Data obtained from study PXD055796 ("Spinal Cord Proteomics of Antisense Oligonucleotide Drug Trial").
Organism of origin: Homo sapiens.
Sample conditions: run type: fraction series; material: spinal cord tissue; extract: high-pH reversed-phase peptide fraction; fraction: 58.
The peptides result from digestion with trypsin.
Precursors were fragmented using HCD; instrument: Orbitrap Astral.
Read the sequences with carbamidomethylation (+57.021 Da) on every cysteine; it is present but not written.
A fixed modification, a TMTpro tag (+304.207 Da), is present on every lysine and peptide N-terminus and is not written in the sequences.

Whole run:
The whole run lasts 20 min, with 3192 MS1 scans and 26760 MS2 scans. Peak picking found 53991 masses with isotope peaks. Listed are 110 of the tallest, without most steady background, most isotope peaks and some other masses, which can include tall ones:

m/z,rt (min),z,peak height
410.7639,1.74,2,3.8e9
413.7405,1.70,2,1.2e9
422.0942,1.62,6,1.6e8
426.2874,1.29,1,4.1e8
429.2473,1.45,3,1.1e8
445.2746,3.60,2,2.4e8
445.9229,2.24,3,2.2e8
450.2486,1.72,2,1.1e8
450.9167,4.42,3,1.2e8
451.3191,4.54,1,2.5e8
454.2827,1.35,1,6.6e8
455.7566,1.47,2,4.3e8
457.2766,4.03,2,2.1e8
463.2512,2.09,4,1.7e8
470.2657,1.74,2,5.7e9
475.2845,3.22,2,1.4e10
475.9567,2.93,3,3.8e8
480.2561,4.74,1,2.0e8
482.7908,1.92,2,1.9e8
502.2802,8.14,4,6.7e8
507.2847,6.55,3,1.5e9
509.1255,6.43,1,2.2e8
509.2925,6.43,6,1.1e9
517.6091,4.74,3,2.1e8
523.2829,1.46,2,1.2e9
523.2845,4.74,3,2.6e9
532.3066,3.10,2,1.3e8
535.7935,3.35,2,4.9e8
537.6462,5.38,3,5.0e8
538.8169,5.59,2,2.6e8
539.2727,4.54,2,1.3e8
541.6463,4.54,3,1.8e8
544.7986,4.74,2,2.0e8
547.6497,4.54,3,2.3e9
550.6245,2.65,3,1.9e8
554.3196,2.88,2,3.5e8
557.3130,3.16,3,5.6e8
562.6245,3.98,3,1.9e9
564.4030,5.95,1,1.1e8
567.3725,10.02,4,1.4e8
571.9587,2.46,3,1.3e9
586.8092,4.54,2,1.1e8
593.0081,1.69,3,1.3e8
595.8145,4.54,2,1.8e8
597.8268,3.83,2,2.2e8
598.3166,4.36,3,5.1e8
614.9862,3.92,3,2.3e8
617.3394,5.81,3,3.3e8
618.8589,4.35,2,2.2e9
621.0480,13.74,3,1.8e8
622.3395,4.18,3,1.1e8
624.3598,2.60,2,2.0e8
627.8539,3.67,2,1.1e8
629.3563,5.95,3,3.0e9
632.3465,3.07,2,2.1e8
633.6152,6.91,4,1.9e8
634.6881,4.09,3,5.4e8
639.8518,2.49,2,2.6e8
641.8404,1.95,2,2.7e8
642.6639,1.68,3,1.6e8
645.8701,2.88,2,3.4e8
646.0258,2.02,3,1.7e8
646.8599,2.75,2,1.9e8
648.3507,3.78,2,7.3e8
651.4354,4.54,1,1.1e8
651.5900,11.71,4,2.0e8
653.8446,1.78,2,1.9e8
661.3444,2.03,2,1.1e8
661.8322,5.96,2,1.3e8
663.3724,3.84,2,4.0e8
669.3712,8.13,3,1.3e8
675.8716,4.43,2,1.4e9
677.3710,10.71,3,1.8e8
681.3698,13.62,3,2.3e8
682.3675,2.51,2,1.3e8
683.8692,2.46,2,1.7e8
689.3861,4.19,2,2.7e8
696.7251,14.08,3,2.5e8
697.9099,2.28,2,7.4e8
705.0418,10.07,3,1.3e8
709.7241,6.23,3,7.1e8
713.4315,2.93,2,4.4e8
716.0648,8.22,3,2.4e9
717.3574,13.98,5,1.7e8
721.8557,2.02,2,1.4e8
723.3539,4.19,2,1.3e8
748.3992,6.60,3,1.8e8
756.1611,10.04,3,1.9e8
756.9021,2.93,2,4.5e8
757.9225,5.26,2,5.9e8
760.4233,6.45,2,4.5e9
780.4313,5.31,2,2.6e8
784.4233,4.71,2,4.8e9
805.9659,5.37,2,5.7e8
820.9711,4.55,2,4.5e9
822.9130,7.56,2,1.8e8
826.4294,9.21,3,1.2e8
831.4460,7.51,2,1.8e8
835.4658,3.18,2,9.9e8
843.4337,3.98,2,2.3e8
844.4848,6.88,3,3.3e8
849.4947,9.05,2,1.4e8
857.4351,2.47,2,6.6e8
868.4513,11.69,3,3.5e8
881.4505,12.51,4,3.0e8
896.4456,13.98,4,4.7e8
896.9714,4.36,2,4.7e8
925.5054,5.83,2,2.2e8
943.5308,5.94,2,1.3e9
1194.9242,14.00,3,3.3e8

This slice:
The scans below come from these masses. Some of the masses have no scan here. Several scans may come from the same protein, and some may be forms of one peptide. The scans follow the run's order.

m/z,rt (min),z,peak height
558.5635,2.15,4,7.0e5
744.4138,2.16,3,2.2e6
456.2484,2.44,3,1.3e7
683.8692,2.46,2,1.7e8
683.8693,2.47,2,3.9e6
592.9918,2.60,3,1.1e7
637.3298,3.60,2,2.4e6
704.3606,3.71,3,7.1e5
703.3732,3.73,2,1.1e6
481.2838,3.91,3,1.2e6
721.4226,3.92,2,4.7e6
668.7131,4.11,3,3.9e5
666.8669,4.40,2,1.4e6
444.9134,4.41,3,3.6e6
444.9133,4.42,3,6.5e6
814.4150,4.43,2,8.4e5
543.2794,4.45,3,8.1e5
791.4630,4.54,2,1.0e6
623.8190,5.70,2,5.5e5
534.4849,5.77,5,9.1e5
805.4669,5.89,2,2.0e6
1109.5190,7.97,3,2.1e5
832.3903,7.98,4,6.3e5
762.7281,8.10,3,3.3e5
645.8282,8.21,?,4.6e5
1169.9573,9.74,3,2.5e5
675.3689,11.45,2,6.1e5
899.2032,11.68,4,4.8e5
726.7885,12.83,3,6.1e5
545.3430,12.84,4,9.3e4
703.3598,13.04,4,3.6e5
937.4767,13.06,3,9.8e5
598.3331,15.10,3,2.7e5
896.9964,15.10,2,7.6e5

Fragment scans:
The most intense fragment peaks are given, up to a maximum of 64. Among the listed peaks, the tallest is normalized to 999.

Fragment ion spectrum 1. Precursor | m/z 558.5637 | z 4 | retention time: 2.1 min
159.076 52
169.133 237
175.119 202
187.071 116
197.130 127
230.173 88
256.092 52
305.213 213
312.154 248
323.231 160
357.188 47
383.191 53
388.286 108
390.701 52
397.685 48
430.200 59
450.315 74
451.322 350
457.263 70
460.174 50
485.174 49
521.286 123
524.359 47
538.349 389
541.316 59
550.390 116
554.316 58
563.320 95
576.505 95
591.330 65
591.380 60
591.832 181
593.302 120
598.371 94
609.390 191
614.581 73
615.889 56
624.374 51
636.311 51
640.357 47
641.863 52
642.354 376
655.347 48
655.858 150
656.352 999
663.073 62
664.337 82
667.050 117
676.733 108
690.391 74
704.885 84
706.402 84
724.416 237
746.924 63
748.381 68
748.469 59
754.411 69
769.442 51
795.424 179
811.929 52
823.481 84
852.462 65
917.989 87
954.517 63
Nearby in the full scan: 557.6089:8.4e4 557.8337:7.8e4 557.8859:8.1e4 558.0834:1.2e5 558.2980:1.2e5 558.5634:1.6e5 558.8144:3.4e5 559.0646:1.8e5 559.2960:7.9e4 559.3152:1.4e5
Putative IDs:
* SEN[+0.9840]GKGEPVDASK, probability 0.99
Ions assigned:
- 451.322: y1
- 538.349: y2
- 609.390: y3
- 724.416: y4
- 823.481: y5
- 521.286: b2
- 636.311: b3
- 563.320: b5^2
- 591.832: b6^2
- 656.352: b7^2
- 704.885: b8^2
- 754.411: b9^2
- 811.929: b10^2
- 591.380: y3-H2O
- 706.402: y4-H2O
- 159.076: int. AS
- 187.071: int. GE
- 312.154: int. PVD
- 383.191: int. GEPV
- 305.213: intact tag

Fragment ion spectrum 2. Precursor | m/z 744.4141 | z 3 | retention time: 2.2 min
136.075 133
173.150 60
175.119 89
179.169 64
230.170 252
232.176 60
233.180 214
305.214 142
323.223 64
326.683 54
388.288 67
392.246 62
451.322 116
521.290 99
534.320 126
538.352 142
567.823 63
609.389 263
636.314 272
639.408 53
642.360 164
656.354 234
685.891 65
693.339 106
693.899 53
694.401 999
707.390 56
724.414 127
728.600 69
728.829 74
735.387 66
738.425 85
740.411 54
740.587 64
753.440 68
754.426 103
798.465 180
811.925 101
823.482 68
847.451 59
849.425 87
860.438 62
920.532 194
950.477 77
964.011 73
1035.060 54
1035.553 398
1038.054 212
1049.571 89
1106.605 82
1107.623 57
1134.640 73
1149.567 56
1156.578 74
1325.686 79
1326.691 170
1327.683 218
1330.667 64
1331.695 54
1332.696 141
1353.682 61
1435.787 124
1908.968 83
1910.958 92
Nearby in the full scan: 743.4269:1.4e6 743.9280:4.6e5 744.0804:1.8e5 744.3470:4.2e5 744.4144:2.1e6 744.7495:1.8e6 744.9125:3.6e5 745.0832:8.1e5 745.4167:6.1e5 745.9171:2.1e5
The same neutral mass as scan 1, in a different charge state and at about the same time. The peaks in common include scan 1's b7^2, b9^2, b10^2, y1, y2, y3, y4 and y5.
Putative IDs:
* SEN[+0.9840]GKGEPVDASK, probability 0.99
Ions assigned:
- 451.322: y1
- 538.352: y2
- 609.389: y3
- 724.414: y4
- 823.482: y5
- 920.532: y6
- 1049.571: y7
- 1106.605: y8
- 798.465: y10^2
- 392.246: b1
- 521.290: b2
- 636.314: b3
- 693.339: b4
- 656.354: b7^2
- 754.426: b9^2
- 811.925: b10^2
- 847.451: b11^2
- 707.390: y4-NH3
- 1107.623: b5-H2O
- 738.425: precursor-H2O^3
- 305.214: intact tag

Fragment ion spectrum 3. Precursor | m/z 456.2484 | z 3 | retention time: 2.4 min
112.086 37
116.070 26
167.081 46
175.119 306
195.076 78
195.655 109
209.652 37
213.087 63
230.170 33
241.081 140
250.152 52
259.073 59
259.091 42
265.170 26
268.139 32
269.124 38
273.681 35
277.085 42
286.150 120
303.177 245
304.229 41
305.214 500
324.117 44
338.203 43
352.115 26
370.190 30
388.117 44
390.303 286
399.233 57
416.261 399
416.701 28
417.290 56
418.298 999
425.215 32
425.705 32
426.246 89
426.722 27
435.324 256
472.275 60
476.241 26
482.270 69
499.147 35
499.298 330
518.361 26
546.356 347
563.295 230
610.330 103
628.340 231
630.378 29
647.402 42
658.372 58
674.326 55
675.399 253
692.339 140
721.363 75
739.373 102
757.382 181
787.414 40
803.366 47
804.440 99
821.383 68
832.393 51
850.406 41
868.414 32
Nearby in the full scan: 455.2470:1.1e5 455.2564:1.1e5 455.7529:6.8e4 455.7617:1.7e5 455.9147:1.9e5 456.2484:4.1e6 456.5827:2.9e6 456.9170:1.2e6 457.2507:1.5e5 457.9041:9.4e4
Putative IDs:
* LQEEM[+15.9949]LQR, probability 0.99
Ions assigned:
- 175.119: y1
- 303.177: y2
- 416.261: y3
- 563.295: y4
- 692.339: y5
- 821.383: y6
- 418.298: b1
- 546.356: b2
- 675.399: b3
- 804.440: b4
- 286.150: y2-NH3
- 399.233: y3-NH3
- 499.298: y4-CH4SO
- 628.340: y5-CH4SO
- 674.326: y5-H2O
- 757.382: y6-CH4SO
- 803.366: y6-H2O
- 658.372: b3-NH3
- 787.414: b4-NH3
- 390.303: a1
- 518.361: a2
- 647.402: a3
- 241.081: int. EE-H2O
- 259.073: int. EM[+15.9949]-H2O
- 259.091: int. EE
- 277.085: int. EM[+15.9949]
- 112.086: imm R-NH3
- 305.214: intact tag

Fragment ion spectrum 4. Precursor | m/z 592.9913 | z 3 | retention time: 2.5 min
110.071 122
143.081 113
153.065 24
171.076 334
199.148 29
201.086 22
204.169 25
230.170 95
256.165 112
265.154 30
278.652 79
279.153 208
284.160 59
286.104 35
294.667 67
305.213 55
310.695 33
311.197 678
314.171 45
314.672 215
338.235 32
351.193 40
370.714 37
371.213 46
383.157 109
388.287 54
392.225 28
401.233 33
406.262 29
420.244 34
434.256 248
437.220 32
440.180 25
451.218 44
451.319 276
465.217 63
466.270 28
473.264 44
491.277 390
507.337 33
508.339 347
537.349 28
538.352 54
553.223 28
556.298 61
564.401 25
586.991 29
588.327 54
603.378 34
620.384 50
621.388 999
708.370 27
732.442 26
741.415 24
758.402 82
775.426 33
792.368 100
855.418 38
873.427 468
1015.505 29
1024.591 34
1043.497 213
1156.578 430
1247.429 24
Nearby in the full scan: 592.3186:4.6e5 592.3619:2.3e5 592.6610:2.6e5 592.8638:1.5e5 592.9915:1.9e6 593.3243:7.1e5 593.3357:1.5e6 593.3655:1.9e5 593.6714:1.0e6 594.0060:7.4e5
Putative IDs:
* EGPP[+15.9949]GDP[+15.9949]GLP[+15.9949]GK, probability 0.75
Ions assigned:
- 451.319: y1
- 508.339: y2
- 621.388: y3
- 311.197: y3^2
- 434.256: b1
- 491.277: b2
- 588.327: b3
- 758.402: b5
- 873.427: b6
- 1043.497: b8
- 1156.578: b9
- 603.378: y3-H2O
- 473.264: b2-H2O
- 855.418: b6-H2O
- 406.262: a1
- 1015.505: a8
- 586.991: precursor-H2O^3
- 143.081: int. P[+15.9949]G-CO
- 171.076: int. P[+15.9949]G
- 284.160: int. P[+15.9949]GL
- 286.104: int. P[+15.9949]GD
- 383.157: int. PP[+15.9949]GD
- 553.223: int. PP[+15.9949]GDP[+15.9949]G
- 305.213: intact tag

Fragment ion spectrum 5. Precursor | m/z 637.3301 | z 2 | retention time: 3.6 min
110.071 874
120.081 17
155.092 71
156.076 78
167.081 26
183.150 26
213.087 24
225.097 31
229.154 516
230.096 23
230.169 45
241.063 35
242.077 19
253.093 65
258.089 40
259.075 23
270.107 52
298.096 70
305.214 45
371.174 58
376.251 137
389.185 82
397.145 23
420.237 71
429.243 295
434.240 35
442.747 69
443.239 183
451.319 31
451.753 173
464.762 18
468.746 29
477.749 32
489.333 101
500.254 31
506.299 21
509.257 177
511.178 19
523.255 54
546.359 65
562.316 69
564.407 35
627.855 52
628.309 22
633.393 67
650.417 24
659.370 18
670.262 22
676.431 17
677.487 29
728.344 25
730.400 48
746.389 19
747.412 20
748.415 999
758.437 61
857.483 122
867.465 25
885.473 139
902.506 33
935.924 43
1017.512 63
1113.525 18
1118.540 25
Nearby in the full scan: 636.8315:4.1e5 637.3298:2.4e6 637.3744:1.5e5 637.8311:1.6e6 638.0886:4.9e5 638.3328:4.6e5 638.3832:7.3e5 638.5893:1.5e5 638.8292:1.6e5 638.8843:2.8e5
Putative IDs:
* ALGSDHCPI, probability 0.99
Ions assigned:
- 229.154: y2
- 389.185: y3
- 376.251: b1
- 489.333: b2
- 546.359: b3
- 633.393: b4
- 748.415: b5
- 885.473: b6
- 443.239: b6^2
- 523.255: b7^2
- 371.174: y3-H2O
- 730.400: b5-H2O
- 867.465: b6-H2O
- 434.240: b6-H2O^2
- 857.483: a6
- 225.097: int. DH-CO
- 230.096: int. CP-CO
- 253.093: int. DH
- 258.089: int. CP
- 298.096: int. HC
- 397.145: int. GSDH
- 110.071: imm H
- 305.214: intact tag

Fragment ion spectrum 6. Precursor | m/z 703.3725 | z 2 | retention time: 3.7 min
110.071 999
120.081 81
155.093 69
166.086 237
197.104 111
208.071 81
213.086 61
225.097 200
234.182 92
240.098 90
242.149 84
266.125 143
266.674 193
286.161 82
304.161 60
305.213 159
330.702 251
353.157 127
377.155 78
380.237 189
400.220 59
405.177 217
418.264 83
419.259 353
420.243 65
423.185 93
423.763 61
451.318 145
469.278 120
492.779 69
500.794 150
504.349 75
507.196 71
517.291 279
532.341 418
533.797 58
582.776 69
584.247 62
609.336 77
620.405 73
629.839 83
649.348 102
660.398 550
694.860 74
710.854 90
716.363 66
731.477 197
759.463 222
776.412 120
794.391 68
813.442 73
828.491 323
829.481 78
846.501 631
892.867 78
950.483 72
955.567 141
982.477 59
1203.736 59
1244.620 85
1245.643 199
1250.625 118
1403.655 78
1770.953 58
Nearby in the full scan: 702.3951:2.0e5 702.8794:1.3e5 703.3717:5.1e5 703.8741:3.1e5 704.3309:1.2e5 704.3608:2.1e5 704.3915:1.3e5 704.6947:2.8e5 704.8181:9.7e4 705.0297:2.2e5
Putative IDs:
* NIQVSHQEF, probability 0.99
Ions assigned:
- 166.086: y1
- 423.185: y3
- 419.259: b1
- 532.341: b2
- 660.398: b3
- 759.463: b4
- 846.501: b5
- 405.177: y3-H2O
- 828.491: b5-H2O
- 829.481: b5-NH3
- 504.349: a2
- 694.860: precursor-NH3^2
- 197.104: int. SH-CO
- 225.097: int. SH
- 242.149: int. IQ
- 266.125: int. HQ
- 353.157: int. SHQ
- 110.071: imm H
- 120.081: imm F
- 305.213: intact tag

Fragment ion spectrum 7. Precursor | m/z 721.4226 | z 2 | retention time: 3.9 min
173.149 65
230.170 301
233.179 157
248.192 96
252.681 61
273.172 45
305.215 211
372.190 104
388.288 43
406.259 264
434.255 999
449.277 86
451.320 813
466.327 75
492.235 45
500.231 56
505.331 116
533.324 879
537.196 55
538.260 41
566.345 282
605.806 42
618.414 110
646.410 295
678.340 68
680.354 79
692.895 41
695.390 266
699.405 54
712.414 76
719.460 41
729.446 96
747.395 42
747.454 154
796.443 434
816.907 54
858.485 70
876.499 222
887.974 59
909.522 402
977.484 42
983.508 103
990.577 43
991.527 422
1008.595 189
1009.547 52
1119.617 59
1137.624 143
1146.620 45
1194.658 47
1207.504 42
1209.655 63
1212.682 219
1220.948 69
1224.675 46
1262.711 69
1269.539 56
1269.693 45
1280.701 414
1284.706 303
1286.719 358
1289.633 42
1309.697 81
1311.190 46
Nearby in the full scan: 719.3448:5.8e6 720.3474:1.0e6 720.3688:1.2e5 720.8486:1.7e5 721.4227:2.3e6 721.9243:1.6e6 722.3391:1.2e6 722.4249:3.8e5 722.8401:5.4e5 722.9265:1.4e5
Putative IDs:
* EVLTEDK, probability 0.99
Ions assigned:
- 451.320: y1
- 566.345: y2
- 695.390: y3
- 796.443: y4
- 909.522: y5
- 1008.595: y6
- 434.255: b1
- 533.324: b2
- 646.410: b3
- 747.454: b4
- 876.499: b5
- 991.527: b6
- 990.577: y6-H2O
- 729.446: b4-H2O
- 858.485: b5-H2O
- 406.259: a1
- 505.331: a2
- 618.414: a3
- 719.460: a4
- 712.414: precursor-H2O^2
- 305.215: intact tag

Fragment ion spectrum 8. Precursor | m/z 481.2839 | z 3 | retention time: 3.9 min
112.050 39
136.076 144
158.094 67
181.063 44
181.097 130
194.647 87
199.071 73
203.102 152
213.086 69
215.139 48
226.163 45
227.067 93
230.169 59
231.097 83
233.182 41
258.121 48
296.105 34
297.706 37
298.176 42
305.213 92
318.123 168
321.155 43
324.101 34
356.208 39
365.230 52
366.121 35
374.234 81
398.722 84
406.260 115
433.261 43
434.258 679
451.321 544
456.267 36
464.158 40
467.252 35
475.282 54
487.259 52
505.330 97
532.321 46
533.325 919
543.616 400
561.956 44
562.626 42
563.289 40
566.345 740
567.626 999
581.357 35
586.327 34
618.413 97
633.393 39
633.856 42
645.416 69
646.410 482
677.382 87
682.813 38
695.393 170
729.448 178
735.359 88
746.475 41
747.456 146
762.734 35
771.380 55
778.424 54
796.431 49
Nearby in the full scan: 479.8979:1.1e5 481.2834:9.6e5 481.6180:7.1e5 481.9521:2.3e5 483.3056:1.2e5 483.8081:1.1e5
Same neutral mass as scan 7, in a different charge state and at about the same time. The peaks in common include that scan's b1, b2, b3, b4, y1, y2, y3 and y4.
Putative IDs:
* EVLTEDK, probability 0.99
Ions assigned:
- 451.321: y1
- 226.163: y1^2
- 566.345: y2
- 695.393: y3
- 796.431: y4
- 398.722: y4^2
- 434.258: b1
- 533.325: b2
- 646.410: b3
- 747.456: b4
- 677.382: y3-H2O
- 778.424: y4-H2O
- 729.448: b4-H2O
- 406.260: a1
- 505.330: a2
- 618.413: a3
- 475.282: precursor-H2O^3
- 203.102: int. TE-CO
- 213.086: int. TE-H2O
- 215.139: int. LT
- 231.097: int. TE
- 305.213: intact tag

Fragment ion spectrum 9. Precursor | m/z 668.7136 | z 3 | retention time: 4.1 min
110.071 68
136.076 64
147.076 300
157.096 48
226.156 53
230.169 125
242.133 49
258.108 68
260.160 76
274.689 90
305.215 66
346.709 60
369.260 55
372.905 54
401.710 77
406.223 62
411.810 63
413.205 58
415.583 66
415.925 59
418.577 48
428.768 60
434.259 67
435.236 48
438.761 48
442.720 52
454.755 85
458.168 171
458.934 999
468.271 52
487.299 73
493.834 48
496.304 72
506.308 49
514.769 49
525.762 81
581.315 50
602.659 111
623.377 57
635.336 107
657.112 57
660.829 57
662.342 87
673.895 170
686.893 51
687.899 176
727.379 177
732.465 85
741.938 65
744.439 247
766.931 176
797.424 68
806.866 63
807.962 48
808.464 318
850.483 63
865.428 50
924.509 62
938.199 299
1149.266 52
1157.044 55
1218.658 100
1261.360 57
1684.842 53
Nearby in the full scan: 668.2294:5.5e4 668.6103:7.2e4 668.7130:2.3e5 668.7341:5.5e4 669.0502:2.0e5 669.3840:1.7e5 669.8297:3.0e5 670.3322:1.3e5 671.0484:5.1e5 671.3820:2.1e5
Putative IDs:
* KLHEEEIQELQ, probability 0.99
Ions assigned:
- 147.076: y1
- 260.160: y2
- 369.260: b1^2
- 623.377: b5^2
- 687.899: b6^2
- 744.439: b7^2
- 808.464: b8^2
- 110.071: imm H
- 305.215: intact tag

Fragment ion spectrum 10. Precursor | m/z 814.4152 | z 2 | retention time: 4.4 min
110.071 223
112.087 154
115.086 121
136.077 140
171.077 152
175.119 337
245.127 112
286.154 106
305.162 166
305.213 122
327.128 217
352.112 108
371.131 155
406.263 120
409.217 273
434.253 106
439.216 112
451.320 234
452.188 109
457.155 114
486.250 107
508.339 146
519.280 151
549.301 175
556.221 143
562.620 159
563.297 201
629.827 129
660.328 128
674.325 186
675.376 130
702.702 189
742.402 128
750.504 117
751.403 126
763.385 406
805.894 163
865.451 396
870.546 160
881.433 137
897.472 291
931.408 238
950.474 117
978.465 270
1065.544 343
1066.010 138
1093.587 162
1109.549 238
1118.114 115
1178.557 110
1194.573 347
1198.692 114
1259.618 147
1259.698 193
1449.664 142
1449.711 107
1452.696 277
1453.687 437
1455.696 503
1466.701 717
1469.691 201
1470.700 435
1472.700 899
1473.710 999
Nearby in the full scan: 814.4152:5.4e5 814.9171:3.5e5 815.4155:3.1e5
Putative IDs:
* EEAENTLQSFR, probability 0.99
Ions assigned:
- 175.119: y1
- 409.217: y3
- 751.403: y6
- 865.451: y7
- 1065.544: y9
- 1194.573: y10
- 434.253: b1
- 563.297: b2
- 763.385: b4
- 978.465: b6
- 1453.687: b10
- 305.162: y2-NH3
- 406.263: a1
- 950.474: a6
- 805.894: precursor-NH3^2
- 112.087: imm R-NH3
- 305.213: intact tag

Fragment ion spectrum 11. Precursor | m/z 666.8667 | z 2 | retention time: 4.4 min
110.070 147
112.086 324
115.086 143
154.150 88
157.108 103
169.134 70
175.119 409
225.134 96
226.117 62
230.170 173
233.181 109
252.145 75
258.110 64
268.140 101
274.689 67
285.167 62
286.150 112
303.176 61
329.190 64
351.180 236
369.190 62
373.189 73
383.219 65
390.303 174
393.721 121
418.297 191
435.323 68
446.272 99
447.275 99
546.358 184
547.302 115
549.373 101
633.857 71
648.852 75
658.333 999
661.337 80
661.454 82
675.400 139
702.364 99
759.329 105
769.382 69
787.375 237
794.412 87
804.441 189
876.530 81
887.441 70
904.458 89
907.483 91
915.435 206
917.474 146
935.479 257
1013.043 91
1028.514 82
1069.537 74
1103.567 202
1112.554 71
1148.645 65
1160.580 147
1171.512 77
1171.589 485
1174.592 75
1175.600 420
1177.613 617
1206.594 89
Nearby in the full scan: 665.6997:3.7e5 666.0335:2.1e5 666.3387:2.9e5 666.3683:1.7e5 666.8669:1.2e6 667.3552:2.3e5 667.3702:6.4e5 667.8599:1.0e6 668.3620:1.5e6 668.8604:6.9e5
Against scan 3, the neutral mass is about 34.00 Da lighter. Recurring here: that scan's b1, b2, b3, y1 and y2. Shifted by that mass: that scan's y5 to 658.333, y6 to 787.375.
Putative IDs:
* LQEE[-18.0106]MLQR, probability 0.85
Ions assigned:
- 175.119: y1
- 303.176: y2
- 547.302: y4
- 658.333: y5
- 787.375: y6
- 915.435: y7
- 418.297: b1
- 546.358: b2
- 675.400: b3
- 917.474: b5
- 157.108: y1-H2O
- 285.167: y2-H2O
- 286.150: y2-NH3
- 390.303: a1
- 373.189: int. MLQ
- 112.086: imm R-NH3

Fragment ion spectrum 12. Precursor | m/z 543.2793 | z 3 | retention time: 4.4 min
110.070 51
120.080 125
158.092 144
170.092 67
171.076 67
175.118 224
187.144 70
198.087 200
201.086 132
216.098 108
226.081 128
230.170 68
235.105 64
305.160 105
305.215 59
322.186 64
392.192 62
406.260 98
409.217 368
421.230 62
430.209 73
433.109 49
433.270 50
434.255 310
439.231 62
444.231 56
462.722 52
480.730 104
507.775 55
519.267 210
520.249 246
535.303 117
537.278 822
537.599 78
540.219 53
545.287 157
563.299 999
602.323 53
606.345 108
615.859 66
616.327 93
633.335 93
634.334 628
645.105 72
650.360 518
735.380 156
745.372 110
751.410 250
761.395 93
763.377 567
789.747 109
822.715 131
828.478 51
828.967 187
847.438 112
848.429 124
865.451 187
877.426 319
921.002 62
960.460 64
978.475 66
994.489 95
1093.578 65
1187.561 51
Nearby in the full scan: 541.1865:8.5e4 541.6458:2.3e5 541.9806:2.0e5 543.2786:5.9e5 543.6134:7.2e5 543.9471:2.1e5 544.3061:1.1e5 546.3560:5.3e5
The same neutral mass as scan 10, at another charge and at about the same time. Shared peaks include that scan's b1, b2, b4, b6, y1, y3, y6 and y7.
Putative IDs:
* EEAENTLQSFR, probability 0.99
Ions assigned:
- 175.118: y1
- 322.186: y2
- 409.217: y3
- 537.278: y4
- 650.360: y5
- 751.410: y6
- 865.451: y7
- 994.489: y8
- 434.255: b1
- 563.299: b2
- 634.334: b3
- 763.377: b4
- 877.426: b5
- 978.475: b6
- 158.092: y1-NH3
- 305.160: y2-NH3
- 392.192: y3-NH3
- 519.267: y4-H2O
- 520.249: y4-NH3
- 633.335: y5-NH3
- 847.438: y7-H2O
- 848.429: y7-NH3
- 545.287: b2-H2O
- 616.327: b3-H2O
- 745.372: b4-H2O
- 960.460: b6-H2O
- 406.260: a1
- 535.303: a2
- 606.345: a3
- 735.380: a4
- 537.599: precursor-NH3^3
- 198.087: int. NT-H2O
- 201.086: int. EA
- 216.098: int. NT
- 235.105: int. SF
- 120.080: imm F
- 305.215: intact tag

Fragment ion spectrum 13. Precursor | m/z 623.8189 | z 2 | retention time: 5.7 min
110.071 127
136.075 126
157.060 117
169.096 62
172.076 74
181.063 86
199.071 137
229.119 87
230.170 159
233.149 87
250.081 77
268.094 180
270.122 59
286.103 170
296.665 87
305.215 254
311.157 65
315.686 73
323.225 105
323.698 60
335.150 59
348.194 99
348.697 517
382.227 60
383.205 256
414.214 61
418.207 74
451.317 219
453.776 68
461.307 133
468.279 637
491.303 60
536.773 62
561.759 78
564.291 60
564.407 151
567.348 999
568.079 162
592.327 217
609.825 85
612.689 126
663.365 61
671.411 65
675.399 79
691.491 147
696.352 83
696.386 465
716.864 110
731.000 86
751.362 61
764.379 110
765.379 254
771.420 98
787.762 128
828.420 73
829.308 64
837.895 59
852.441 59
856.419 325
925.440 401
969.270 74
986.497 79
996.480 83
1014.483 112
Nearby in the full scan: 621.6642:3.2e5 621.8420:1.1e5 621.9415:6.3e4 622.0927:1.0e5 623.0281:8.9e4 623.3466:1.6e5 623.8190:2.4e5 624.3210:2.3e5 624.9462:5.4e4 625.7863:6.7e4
Putative IDs:
* YVECSALT, probability 0.95
Ions assigned:
- 233.149: y2
- 468.279: b1
- 567.348: b2
- 696.386: b3
- 856.419: b4
- 1014.483: b6
- 925.440: b5-H2O
- 996.480: b6-H2O
- 828.420: a4
- 986.497: a6
- 136.075: imm Y
- 305.215: intact tag

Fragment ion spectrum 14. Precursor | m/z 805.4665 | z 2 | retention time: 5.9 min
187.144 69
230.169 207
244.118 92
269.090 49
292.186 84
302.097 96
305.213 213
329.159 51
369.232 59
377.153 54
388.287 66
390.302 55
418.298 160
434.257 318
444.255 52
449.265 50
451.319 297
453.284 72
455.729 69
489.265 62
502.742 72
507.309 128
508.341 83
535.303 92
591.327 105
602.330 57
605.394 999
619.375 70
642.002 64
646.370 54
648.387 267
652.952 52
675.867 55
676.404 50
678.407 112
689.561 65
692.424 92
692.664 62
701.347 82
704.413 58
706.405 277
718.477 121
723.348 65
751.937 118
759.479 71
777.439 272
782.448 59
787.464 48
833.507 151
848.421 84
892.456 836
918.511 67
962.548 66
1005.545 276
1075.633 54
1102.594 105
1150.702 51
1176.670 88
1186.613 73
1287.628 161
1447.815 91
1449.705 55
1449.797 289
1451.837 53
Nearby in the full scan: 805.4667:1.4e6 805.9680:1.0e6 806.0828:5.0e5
Putative IDs:
* ETIEDLPGK, probability 0.99
Ions assigned:
- 451.319: y1
- 508.341: y2
- 605.394: y3
- 718.477: y4
- 833.507: y5
- 962.548: y6
- 1075.633: y7
- 1176.670: y8
- 434.257: b1
- 535.303: b2
- 648.387: b3
- 777.439: b4
- 892.456: b5
- 1005.545: b6
- 1102.594: b7
- 507.309: a2
- 305.213: intact tag

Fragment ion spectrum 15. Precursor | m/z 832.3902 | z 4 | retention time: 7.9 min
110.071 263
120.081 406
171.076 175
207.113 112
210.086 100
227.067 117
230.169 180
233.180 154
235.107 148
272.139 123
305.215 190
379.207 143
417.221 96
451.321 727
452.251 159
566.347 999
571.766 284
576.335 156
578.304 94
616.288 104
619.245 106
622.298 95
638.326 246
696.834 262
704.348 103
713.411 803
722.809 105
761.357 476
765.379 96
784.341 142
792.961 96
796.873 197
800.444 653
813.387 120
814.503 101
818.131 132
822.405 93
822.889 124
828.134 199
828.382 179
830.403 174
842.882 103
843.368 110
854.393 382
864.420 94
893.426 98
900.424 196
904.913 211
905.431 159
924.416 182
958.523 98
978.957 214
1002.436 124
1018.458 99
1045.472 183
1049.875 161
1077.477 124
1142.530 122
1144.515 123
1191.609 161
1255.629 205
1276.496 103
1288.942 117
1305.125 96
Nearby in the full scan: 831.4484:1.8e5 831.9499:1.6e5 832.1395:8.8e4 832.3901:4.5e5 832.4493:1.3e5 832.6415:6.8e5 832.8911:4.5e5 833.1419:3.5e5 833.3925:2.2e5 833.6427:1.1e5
Putative IDs:
* M[+15.9949]WFDNQIHEADTTEDQSGTSFDK, probability 0.99
Ions assigned:
- 451.321: y1
- 566.347: y2
- 713.411: y3
- 800.444: y4
- 958.523: y6
- 452.251: b1
- 638.326: b2
- 900.424: b4
- 1142.530: b6
- 1255.629: b7
- 696.834: b8^2
- 761.357: b9^2
- 796.873: b10^2
- 854.393: b11^2
- 904.913: b12^2
- 1077.477: b15^2
- 578.304: y8-H2O^2
- 1191.609: b7-CH4SO
- 828.134: precursor-NH3^4
- 207.113: int. SF-CO
- 235.107: int. SF
- 379.207: int. QIH
- 110.071: imm H
- 120.081: imm F
- 305.215: intact tag
- 828.382: precursor-NH3^4 isotope

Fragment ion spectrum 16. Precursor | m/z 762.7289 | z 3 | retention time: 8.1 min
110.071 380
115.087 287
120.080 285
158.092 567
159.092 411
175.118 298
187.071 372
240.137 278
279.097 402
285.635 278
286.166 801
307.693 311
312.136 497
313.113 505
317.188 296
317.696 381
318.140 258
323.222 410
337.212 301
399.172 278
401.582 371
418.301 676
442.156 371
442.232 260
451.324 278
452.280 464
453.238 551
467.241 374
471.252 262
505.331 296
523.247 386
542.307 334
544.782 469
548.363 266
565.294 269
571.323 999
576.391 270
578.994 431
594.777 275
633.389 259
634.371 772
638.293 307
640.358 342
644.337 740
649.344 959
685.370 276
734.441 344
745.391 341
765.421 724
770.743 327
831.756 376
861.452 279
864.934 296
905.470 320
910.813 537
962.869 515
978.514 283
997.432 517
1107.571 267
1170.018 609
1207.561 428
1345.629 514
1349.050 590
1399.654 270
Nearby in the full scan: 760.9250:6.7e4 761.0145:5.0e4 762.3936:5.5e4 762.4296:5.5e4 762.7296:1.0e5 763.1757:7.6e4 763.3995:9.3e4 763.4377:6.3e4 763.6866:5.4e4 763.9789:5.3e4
Putative IDs: no peptide assigned

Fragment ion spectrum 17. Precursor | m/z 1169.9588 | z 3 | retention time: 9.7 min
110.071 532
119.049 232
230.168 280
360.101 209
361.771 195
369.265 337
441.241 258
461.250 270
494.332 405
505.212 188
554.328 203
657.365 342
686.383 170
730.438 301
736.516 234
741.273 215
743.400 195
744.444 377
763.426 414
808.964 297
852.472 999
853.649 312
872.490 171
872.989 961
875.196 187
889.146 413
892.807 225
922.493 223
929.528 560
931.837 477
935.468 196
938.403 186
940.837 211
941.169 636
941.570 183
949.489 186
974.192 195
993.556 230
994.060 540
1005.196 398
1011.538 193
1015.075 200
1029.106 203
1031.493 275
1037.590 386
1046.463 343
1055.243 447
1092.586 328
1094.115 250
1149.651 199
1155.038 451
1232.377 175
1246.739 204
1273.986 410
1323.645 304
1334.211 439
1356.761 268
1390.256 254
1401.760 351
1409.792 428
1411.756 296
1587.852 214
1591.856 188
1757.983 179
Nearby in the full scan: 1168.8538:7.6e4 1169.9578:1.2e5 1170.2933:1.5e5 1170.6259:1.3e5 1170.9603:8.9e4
Putative IDs:
* KLHEEEIQELQAQIQEQHVQIDVD, probability 0.50
Ions assigned:
- 1323.645: y11
- 369.265: b1^2
- 494.332: b3^2
- 744.444: b7^2
- 872.989: b9^2
- 929.528: b10^2
- 993.556: b11^2
- 1149.651: b14^2
- 935.468: y8-H2O
- 1356.761: b6-H2O
- 1401.760: b18-H2O^2
- 441.241: int. LQAQ
- 110.071: imm H
- 994.060: b11^2 isotope

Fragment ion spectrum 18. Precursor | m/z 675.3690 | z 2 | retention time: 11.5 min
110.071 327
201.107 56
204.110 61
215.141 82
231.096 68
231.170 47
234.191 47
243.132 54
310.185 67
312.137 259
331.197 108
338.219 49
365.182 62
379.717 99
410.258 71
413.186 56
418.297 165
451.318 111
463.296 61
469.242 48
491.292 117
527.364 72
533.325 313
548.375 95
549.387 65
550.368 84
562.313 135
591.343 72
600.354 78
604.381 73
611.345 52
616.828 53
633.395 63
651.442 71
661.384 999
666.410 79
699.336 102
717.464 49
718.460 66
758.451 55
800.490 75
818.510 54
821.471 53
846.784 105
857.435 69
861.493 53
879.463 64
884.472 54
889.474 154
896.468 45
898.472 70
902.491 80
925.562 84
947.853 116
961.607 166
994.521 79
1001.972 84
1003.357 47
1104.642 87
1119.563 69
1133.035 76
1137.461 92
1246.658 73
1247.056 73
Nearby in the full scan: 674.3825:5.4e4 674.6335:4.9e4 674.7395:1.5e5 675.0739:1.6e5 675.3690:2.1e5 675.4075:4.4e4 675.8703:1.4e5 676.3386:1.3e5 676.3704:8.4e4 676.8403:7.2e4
Putative IDs:
* LDQPMTEIV, probability 0.99
Ions assigned:
- 231.170: y2
- 418.297: b1
- 533.325: b2
- 661.384: b3
- 889.474: b5
- 1119.563: b7

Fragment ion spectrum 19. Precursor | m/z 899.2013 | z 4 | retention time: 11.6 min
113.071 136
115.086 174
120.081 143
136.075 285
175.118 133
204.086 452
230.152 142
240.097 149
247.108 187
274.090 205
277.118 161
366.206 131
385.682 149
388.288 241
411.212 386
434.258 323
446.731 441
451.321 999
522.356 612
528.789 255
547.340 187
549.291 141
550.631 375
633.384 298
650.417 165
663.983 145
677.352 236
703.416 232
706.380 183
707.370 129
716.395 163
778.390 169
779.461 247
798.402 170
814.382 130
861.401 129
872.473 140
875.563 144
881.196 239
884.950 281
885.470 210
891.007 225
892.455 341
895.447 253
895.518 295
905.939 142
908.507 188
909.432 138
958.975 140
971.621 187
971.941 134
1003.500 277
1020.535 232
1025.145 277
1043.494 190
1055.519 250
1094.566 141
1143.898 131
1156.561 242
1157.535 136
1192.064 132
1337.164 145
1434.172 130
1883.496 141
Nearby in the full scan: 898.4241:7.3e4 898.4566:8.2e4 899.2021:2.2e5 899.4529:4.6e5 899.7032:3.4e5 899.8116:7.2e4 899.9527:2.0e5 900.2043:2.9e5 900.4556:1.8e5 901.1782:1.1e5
Putative IDs:
* EICNAYTELN[+0.9840]DPMRQRQLFEEQAK picked at isotope +1, probability 0.35
* EICNAYTELNDPMRQRQ[+0.9840]LFEEQAK picked at isotope +1, probability 0.20
* EICNAYTELNDPMRQ[+0.9840]RQLFEEQAK picked at isotope +1, probability 0.15
* EICNAYTELNDPMRQRQLFEEQAK picked at isotope +2, probability 0.15
Deamidation and a 13C precursor both add about 1 Da.
Ions assigned (first sequence):
- 451.321: y1
- 522.356: y2
- 650.417: y3
- 779.461: y4
- 908.507: y5
- 434.258: b1
- 547.340: b2
- 707.370: b3
- 892.455: b5
- 1055.519: b6
- 1156.561: b7
- 633.384: y3-NH3
- 120.081: imm F
- 136.075: imm Y

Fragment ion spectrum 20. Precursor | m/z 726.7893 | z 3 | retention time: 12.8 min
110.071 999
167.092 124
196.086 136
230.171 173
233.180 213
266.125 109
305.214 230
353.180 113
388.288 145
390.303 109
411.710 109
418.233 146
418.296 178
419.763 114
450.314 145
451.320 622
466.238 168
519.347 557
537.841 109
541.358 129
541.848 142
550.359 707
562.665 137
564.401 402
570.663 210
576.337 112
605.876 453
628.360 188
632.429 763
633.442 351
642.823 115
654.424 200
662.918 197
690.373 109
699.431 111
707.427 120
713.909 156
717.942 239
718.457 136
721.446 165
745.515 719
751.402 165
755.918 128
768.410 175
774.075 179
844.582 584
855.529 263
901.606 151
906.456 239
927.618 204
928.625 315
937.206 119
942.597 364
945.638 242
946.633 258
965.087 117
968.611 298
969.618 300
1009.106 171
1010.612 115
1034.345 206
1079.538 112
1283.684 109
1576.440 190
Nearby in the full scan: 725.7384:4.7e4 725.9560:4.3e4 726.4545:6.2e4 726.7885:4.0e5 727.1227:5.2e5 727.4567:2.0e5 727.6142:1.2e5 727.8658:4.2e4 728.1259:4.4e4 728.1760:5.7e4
Putative IDs:
* ITILVTHQLQYLK, probability 0.99
Ions assigned:
- 451.320: y1
- 564.401: y2
- 855.529: y4
- 968.611: y5
- 418.296: b1
- 519.347: b2
- 632.429: b3
- 745.515: b4
- 844.582: b5
- 945.638: b6
- 541.848: b7^2
- 605.876: b8^2
- 927.618: b6-H2O
- 717.942: b10-NH3^2
- 390.303: a1
- 266.125: int. HQ
- 466.238: int. VTHQ
- 110.071: imm H
- 305.214: intact tag
- 969.618: y5 isotope

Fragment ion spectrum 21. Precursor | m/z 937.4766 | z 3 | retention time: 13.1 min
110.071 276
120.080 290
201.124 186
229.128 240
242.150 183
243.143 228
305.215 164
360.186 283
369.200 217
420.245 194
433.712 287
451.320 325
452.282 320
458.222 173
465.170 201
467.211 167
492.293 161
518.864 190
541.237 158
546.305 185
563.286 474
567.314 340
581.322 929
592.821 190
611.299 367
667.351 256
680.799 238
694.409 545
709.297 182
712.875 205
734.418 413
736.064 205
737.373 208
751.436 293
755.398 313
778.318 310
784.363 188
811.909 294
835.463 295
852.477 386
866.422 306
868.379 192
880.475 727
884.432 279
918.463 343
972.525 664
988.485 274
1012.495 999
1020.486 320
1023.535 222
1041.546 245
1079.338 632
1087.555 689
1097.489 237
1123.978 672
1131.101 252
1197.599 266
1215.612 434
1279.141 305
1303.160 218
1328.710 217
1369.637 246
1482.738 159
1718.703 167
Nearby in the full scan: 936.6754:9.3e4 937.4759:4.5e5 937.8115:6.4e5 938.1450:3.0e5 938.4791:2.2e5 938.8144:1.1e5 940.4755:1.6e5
Putative IDs:
* DFTSEQIDEILQN[+0.9840]HTEIVFAR, probability 0.98
Ions assigned:
- 492.293: y4
- 734.418: y6
- 835.463: y7
- 972.525: y8
- 1087.555: y9
- 1215.612: y10
- 1328.710: y11
- 420.245: b1
- 567.314: b2
- 755.398: b4
- 884.432: b5
- 1012.495: b6
- 1369.637: b9
- 1482.738: b10
- 988.485: b14^2
- 229.128: y2-NH3
- 1197.599: y10-H2O
- 712.875: y12-NH3^2
- 737.373: b4-H2O
- 866.422: b5-H2O
- 458.222: int. SEQI
- 110.071: imm H
- 120.080: imm F
- 305.215: intact tag

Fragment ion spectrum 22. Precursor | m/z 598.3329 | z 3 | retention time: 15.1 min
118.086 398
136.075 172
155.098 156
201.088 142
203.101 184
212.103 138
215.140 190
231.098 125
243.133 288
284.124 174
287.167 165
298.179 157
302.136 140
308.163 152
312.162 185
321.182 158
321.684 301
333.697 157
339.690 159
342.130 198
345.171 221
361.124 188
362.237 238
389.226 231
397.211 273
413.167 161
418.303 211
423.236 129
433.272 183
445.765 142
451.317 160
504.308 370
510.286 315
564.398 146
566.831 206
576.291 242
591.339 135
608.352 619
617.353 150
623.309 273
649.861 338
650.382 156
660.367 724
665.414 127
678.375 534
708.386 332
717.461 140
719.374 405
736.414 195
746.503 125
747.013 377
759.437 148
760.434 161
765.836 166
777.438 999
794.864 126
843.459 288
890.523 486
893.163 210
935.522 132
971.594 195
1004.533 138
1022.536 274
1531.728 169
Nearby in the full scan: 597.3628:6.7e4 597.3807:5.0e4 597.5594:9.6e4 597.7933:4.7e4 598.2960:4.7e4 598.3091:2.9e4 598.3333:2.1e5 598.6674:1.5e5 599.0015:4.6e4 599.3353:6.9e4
Putative IDs:
* GAASSVLELTEAELV, probability 0.99
Ions assigned:
- 118.086: y1
- 362.237: b1
- 433.272: b2
- 504.308: b3
- 591.339: b4
- 678.375: b5
- 777.438: b6
- 890.523: b7
- 660.367: b5-H2O
- 759.437: b6-H2O
- 284.124: int. TEA-H2O
- 302.136: int. TEA

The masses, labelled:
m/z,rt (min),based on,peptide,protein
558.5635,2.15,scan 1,SEN[+0.9840]GKGEPVDASK,AMER2
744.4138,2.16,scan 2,SEN[+0.9840]GKGEPVDASK,AMER2
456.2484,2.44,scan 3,LQEEM[+15.9949]LQR,VIM
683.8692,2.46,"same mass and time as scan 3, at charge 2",LQEEM[+15.9949]LQR,VIM
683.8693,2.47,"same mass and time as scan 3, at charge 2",LQEEM[+15.9949]LQR,VIM
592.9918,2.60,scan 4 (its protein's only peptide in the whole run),EGPP[+15.9949]GDP[+15.9949]GLP[+15.9949]GK (uncertain),"COL21A1 (or a close relative), if the peptide is right (rests on one peptide)"
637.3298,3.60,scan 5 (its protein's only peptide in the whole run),ALGSDHCPI,APEX1 (rests on one peptide)
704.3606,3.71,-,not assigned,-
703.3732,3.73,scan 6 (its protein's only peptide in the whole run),NIQVSHQEF,PDCD6IP (rests on one peptide)
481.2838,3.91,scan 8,EVLTEDK,UBA1
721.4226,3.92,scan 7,EVLTEDK,UBA1
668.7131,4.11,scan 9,KLHEEEIQELQ,VIM
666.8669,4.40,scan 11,LQEE[-18.0106]MLQR,VIM
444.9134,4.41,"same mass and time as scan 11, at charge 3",LQEE[-18.0106]MLQR,VIM
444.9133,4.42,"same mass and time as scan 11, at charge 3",LQEE[-18.0106]MLQR,VIM
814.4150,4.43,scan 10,EEAENTLQSFR,VIM
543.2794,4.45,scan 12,EEAENTLQSFR,VIM
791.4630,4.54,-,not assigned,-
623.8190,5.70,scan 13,YVECSALT,CDC42 (or a close relative)
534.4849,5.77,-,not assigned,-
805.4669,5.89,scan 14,ETIEDLPGK,ABCC4
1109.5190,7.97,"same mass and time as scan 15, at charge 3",M[+15.9949]WFDNQIHEADTTEDQSGTSFDK,ATP1A3
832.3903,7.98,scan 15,M[+15.9949]WFDNQIHEADTTEDQSGTSFDK,ATP1A3
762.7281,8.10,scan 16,not assigned,-
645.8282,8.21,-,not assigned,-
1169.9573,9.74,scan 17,KLHEEEIQELQAQIQEQHVQIDVD (uncertain),"VIM, if the peptide is right"
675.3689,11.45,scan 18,LDQPMTEIV,UBA1
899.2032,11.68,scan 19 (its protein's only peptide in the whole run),EICNAYTELN[+0.9840]DPMRQRQLFEEQAK picked at isotope +1 (uncertain),KARS1 (rests on one peptide)
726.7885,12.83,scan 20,ITILVTHQLQYLK,ABCC4
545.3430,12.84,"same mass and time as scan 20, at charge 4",ITILVTHQLQYLK,ABCC4
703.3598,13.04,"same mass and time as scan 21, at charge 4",DFTSEQIDEILQN[+0.9840]HTEIVFAR,ATP1A3
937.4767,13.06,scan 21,DFTSEQIDEILQN[+0.9840]HTEIVFAR,ATP1A3
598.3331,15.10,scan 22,GAASSVLELTEAELV,ALDH1L1
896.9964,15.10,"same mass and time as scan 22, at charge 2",GAASSVLELTEAELV,ALDH1L1

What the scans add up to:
- Scans 3, 9, 10, 11 and 12: 3 peptides of Vimentin (VIM, P08670). These scans cover residues 189-207 and 236-246 of its 466 residues. Scan 17 may belong here too.
- Scans 7, 8 and 18: 2 peptides of Ubiquitin-like modifier-activating enzyme 1 (UBA1, P22314). These scans cover residues 437-443 and 1011-1019 of its 1058 residues.
- Scans 14 and 20: 2 peptides of ATP-binding cassette sub-family C member 4 (ABCC4, O15439). These scans cover residues 586-598 and 1157-1165 of its 1325 residues.
- Scans 15 and 21: 2 peptides of Sodium/potassium-transporting ATPase subunit alpha-3 (ATP1A3, P13637). These scans cover residues 381-403 and 662-682 of its 1013 residues.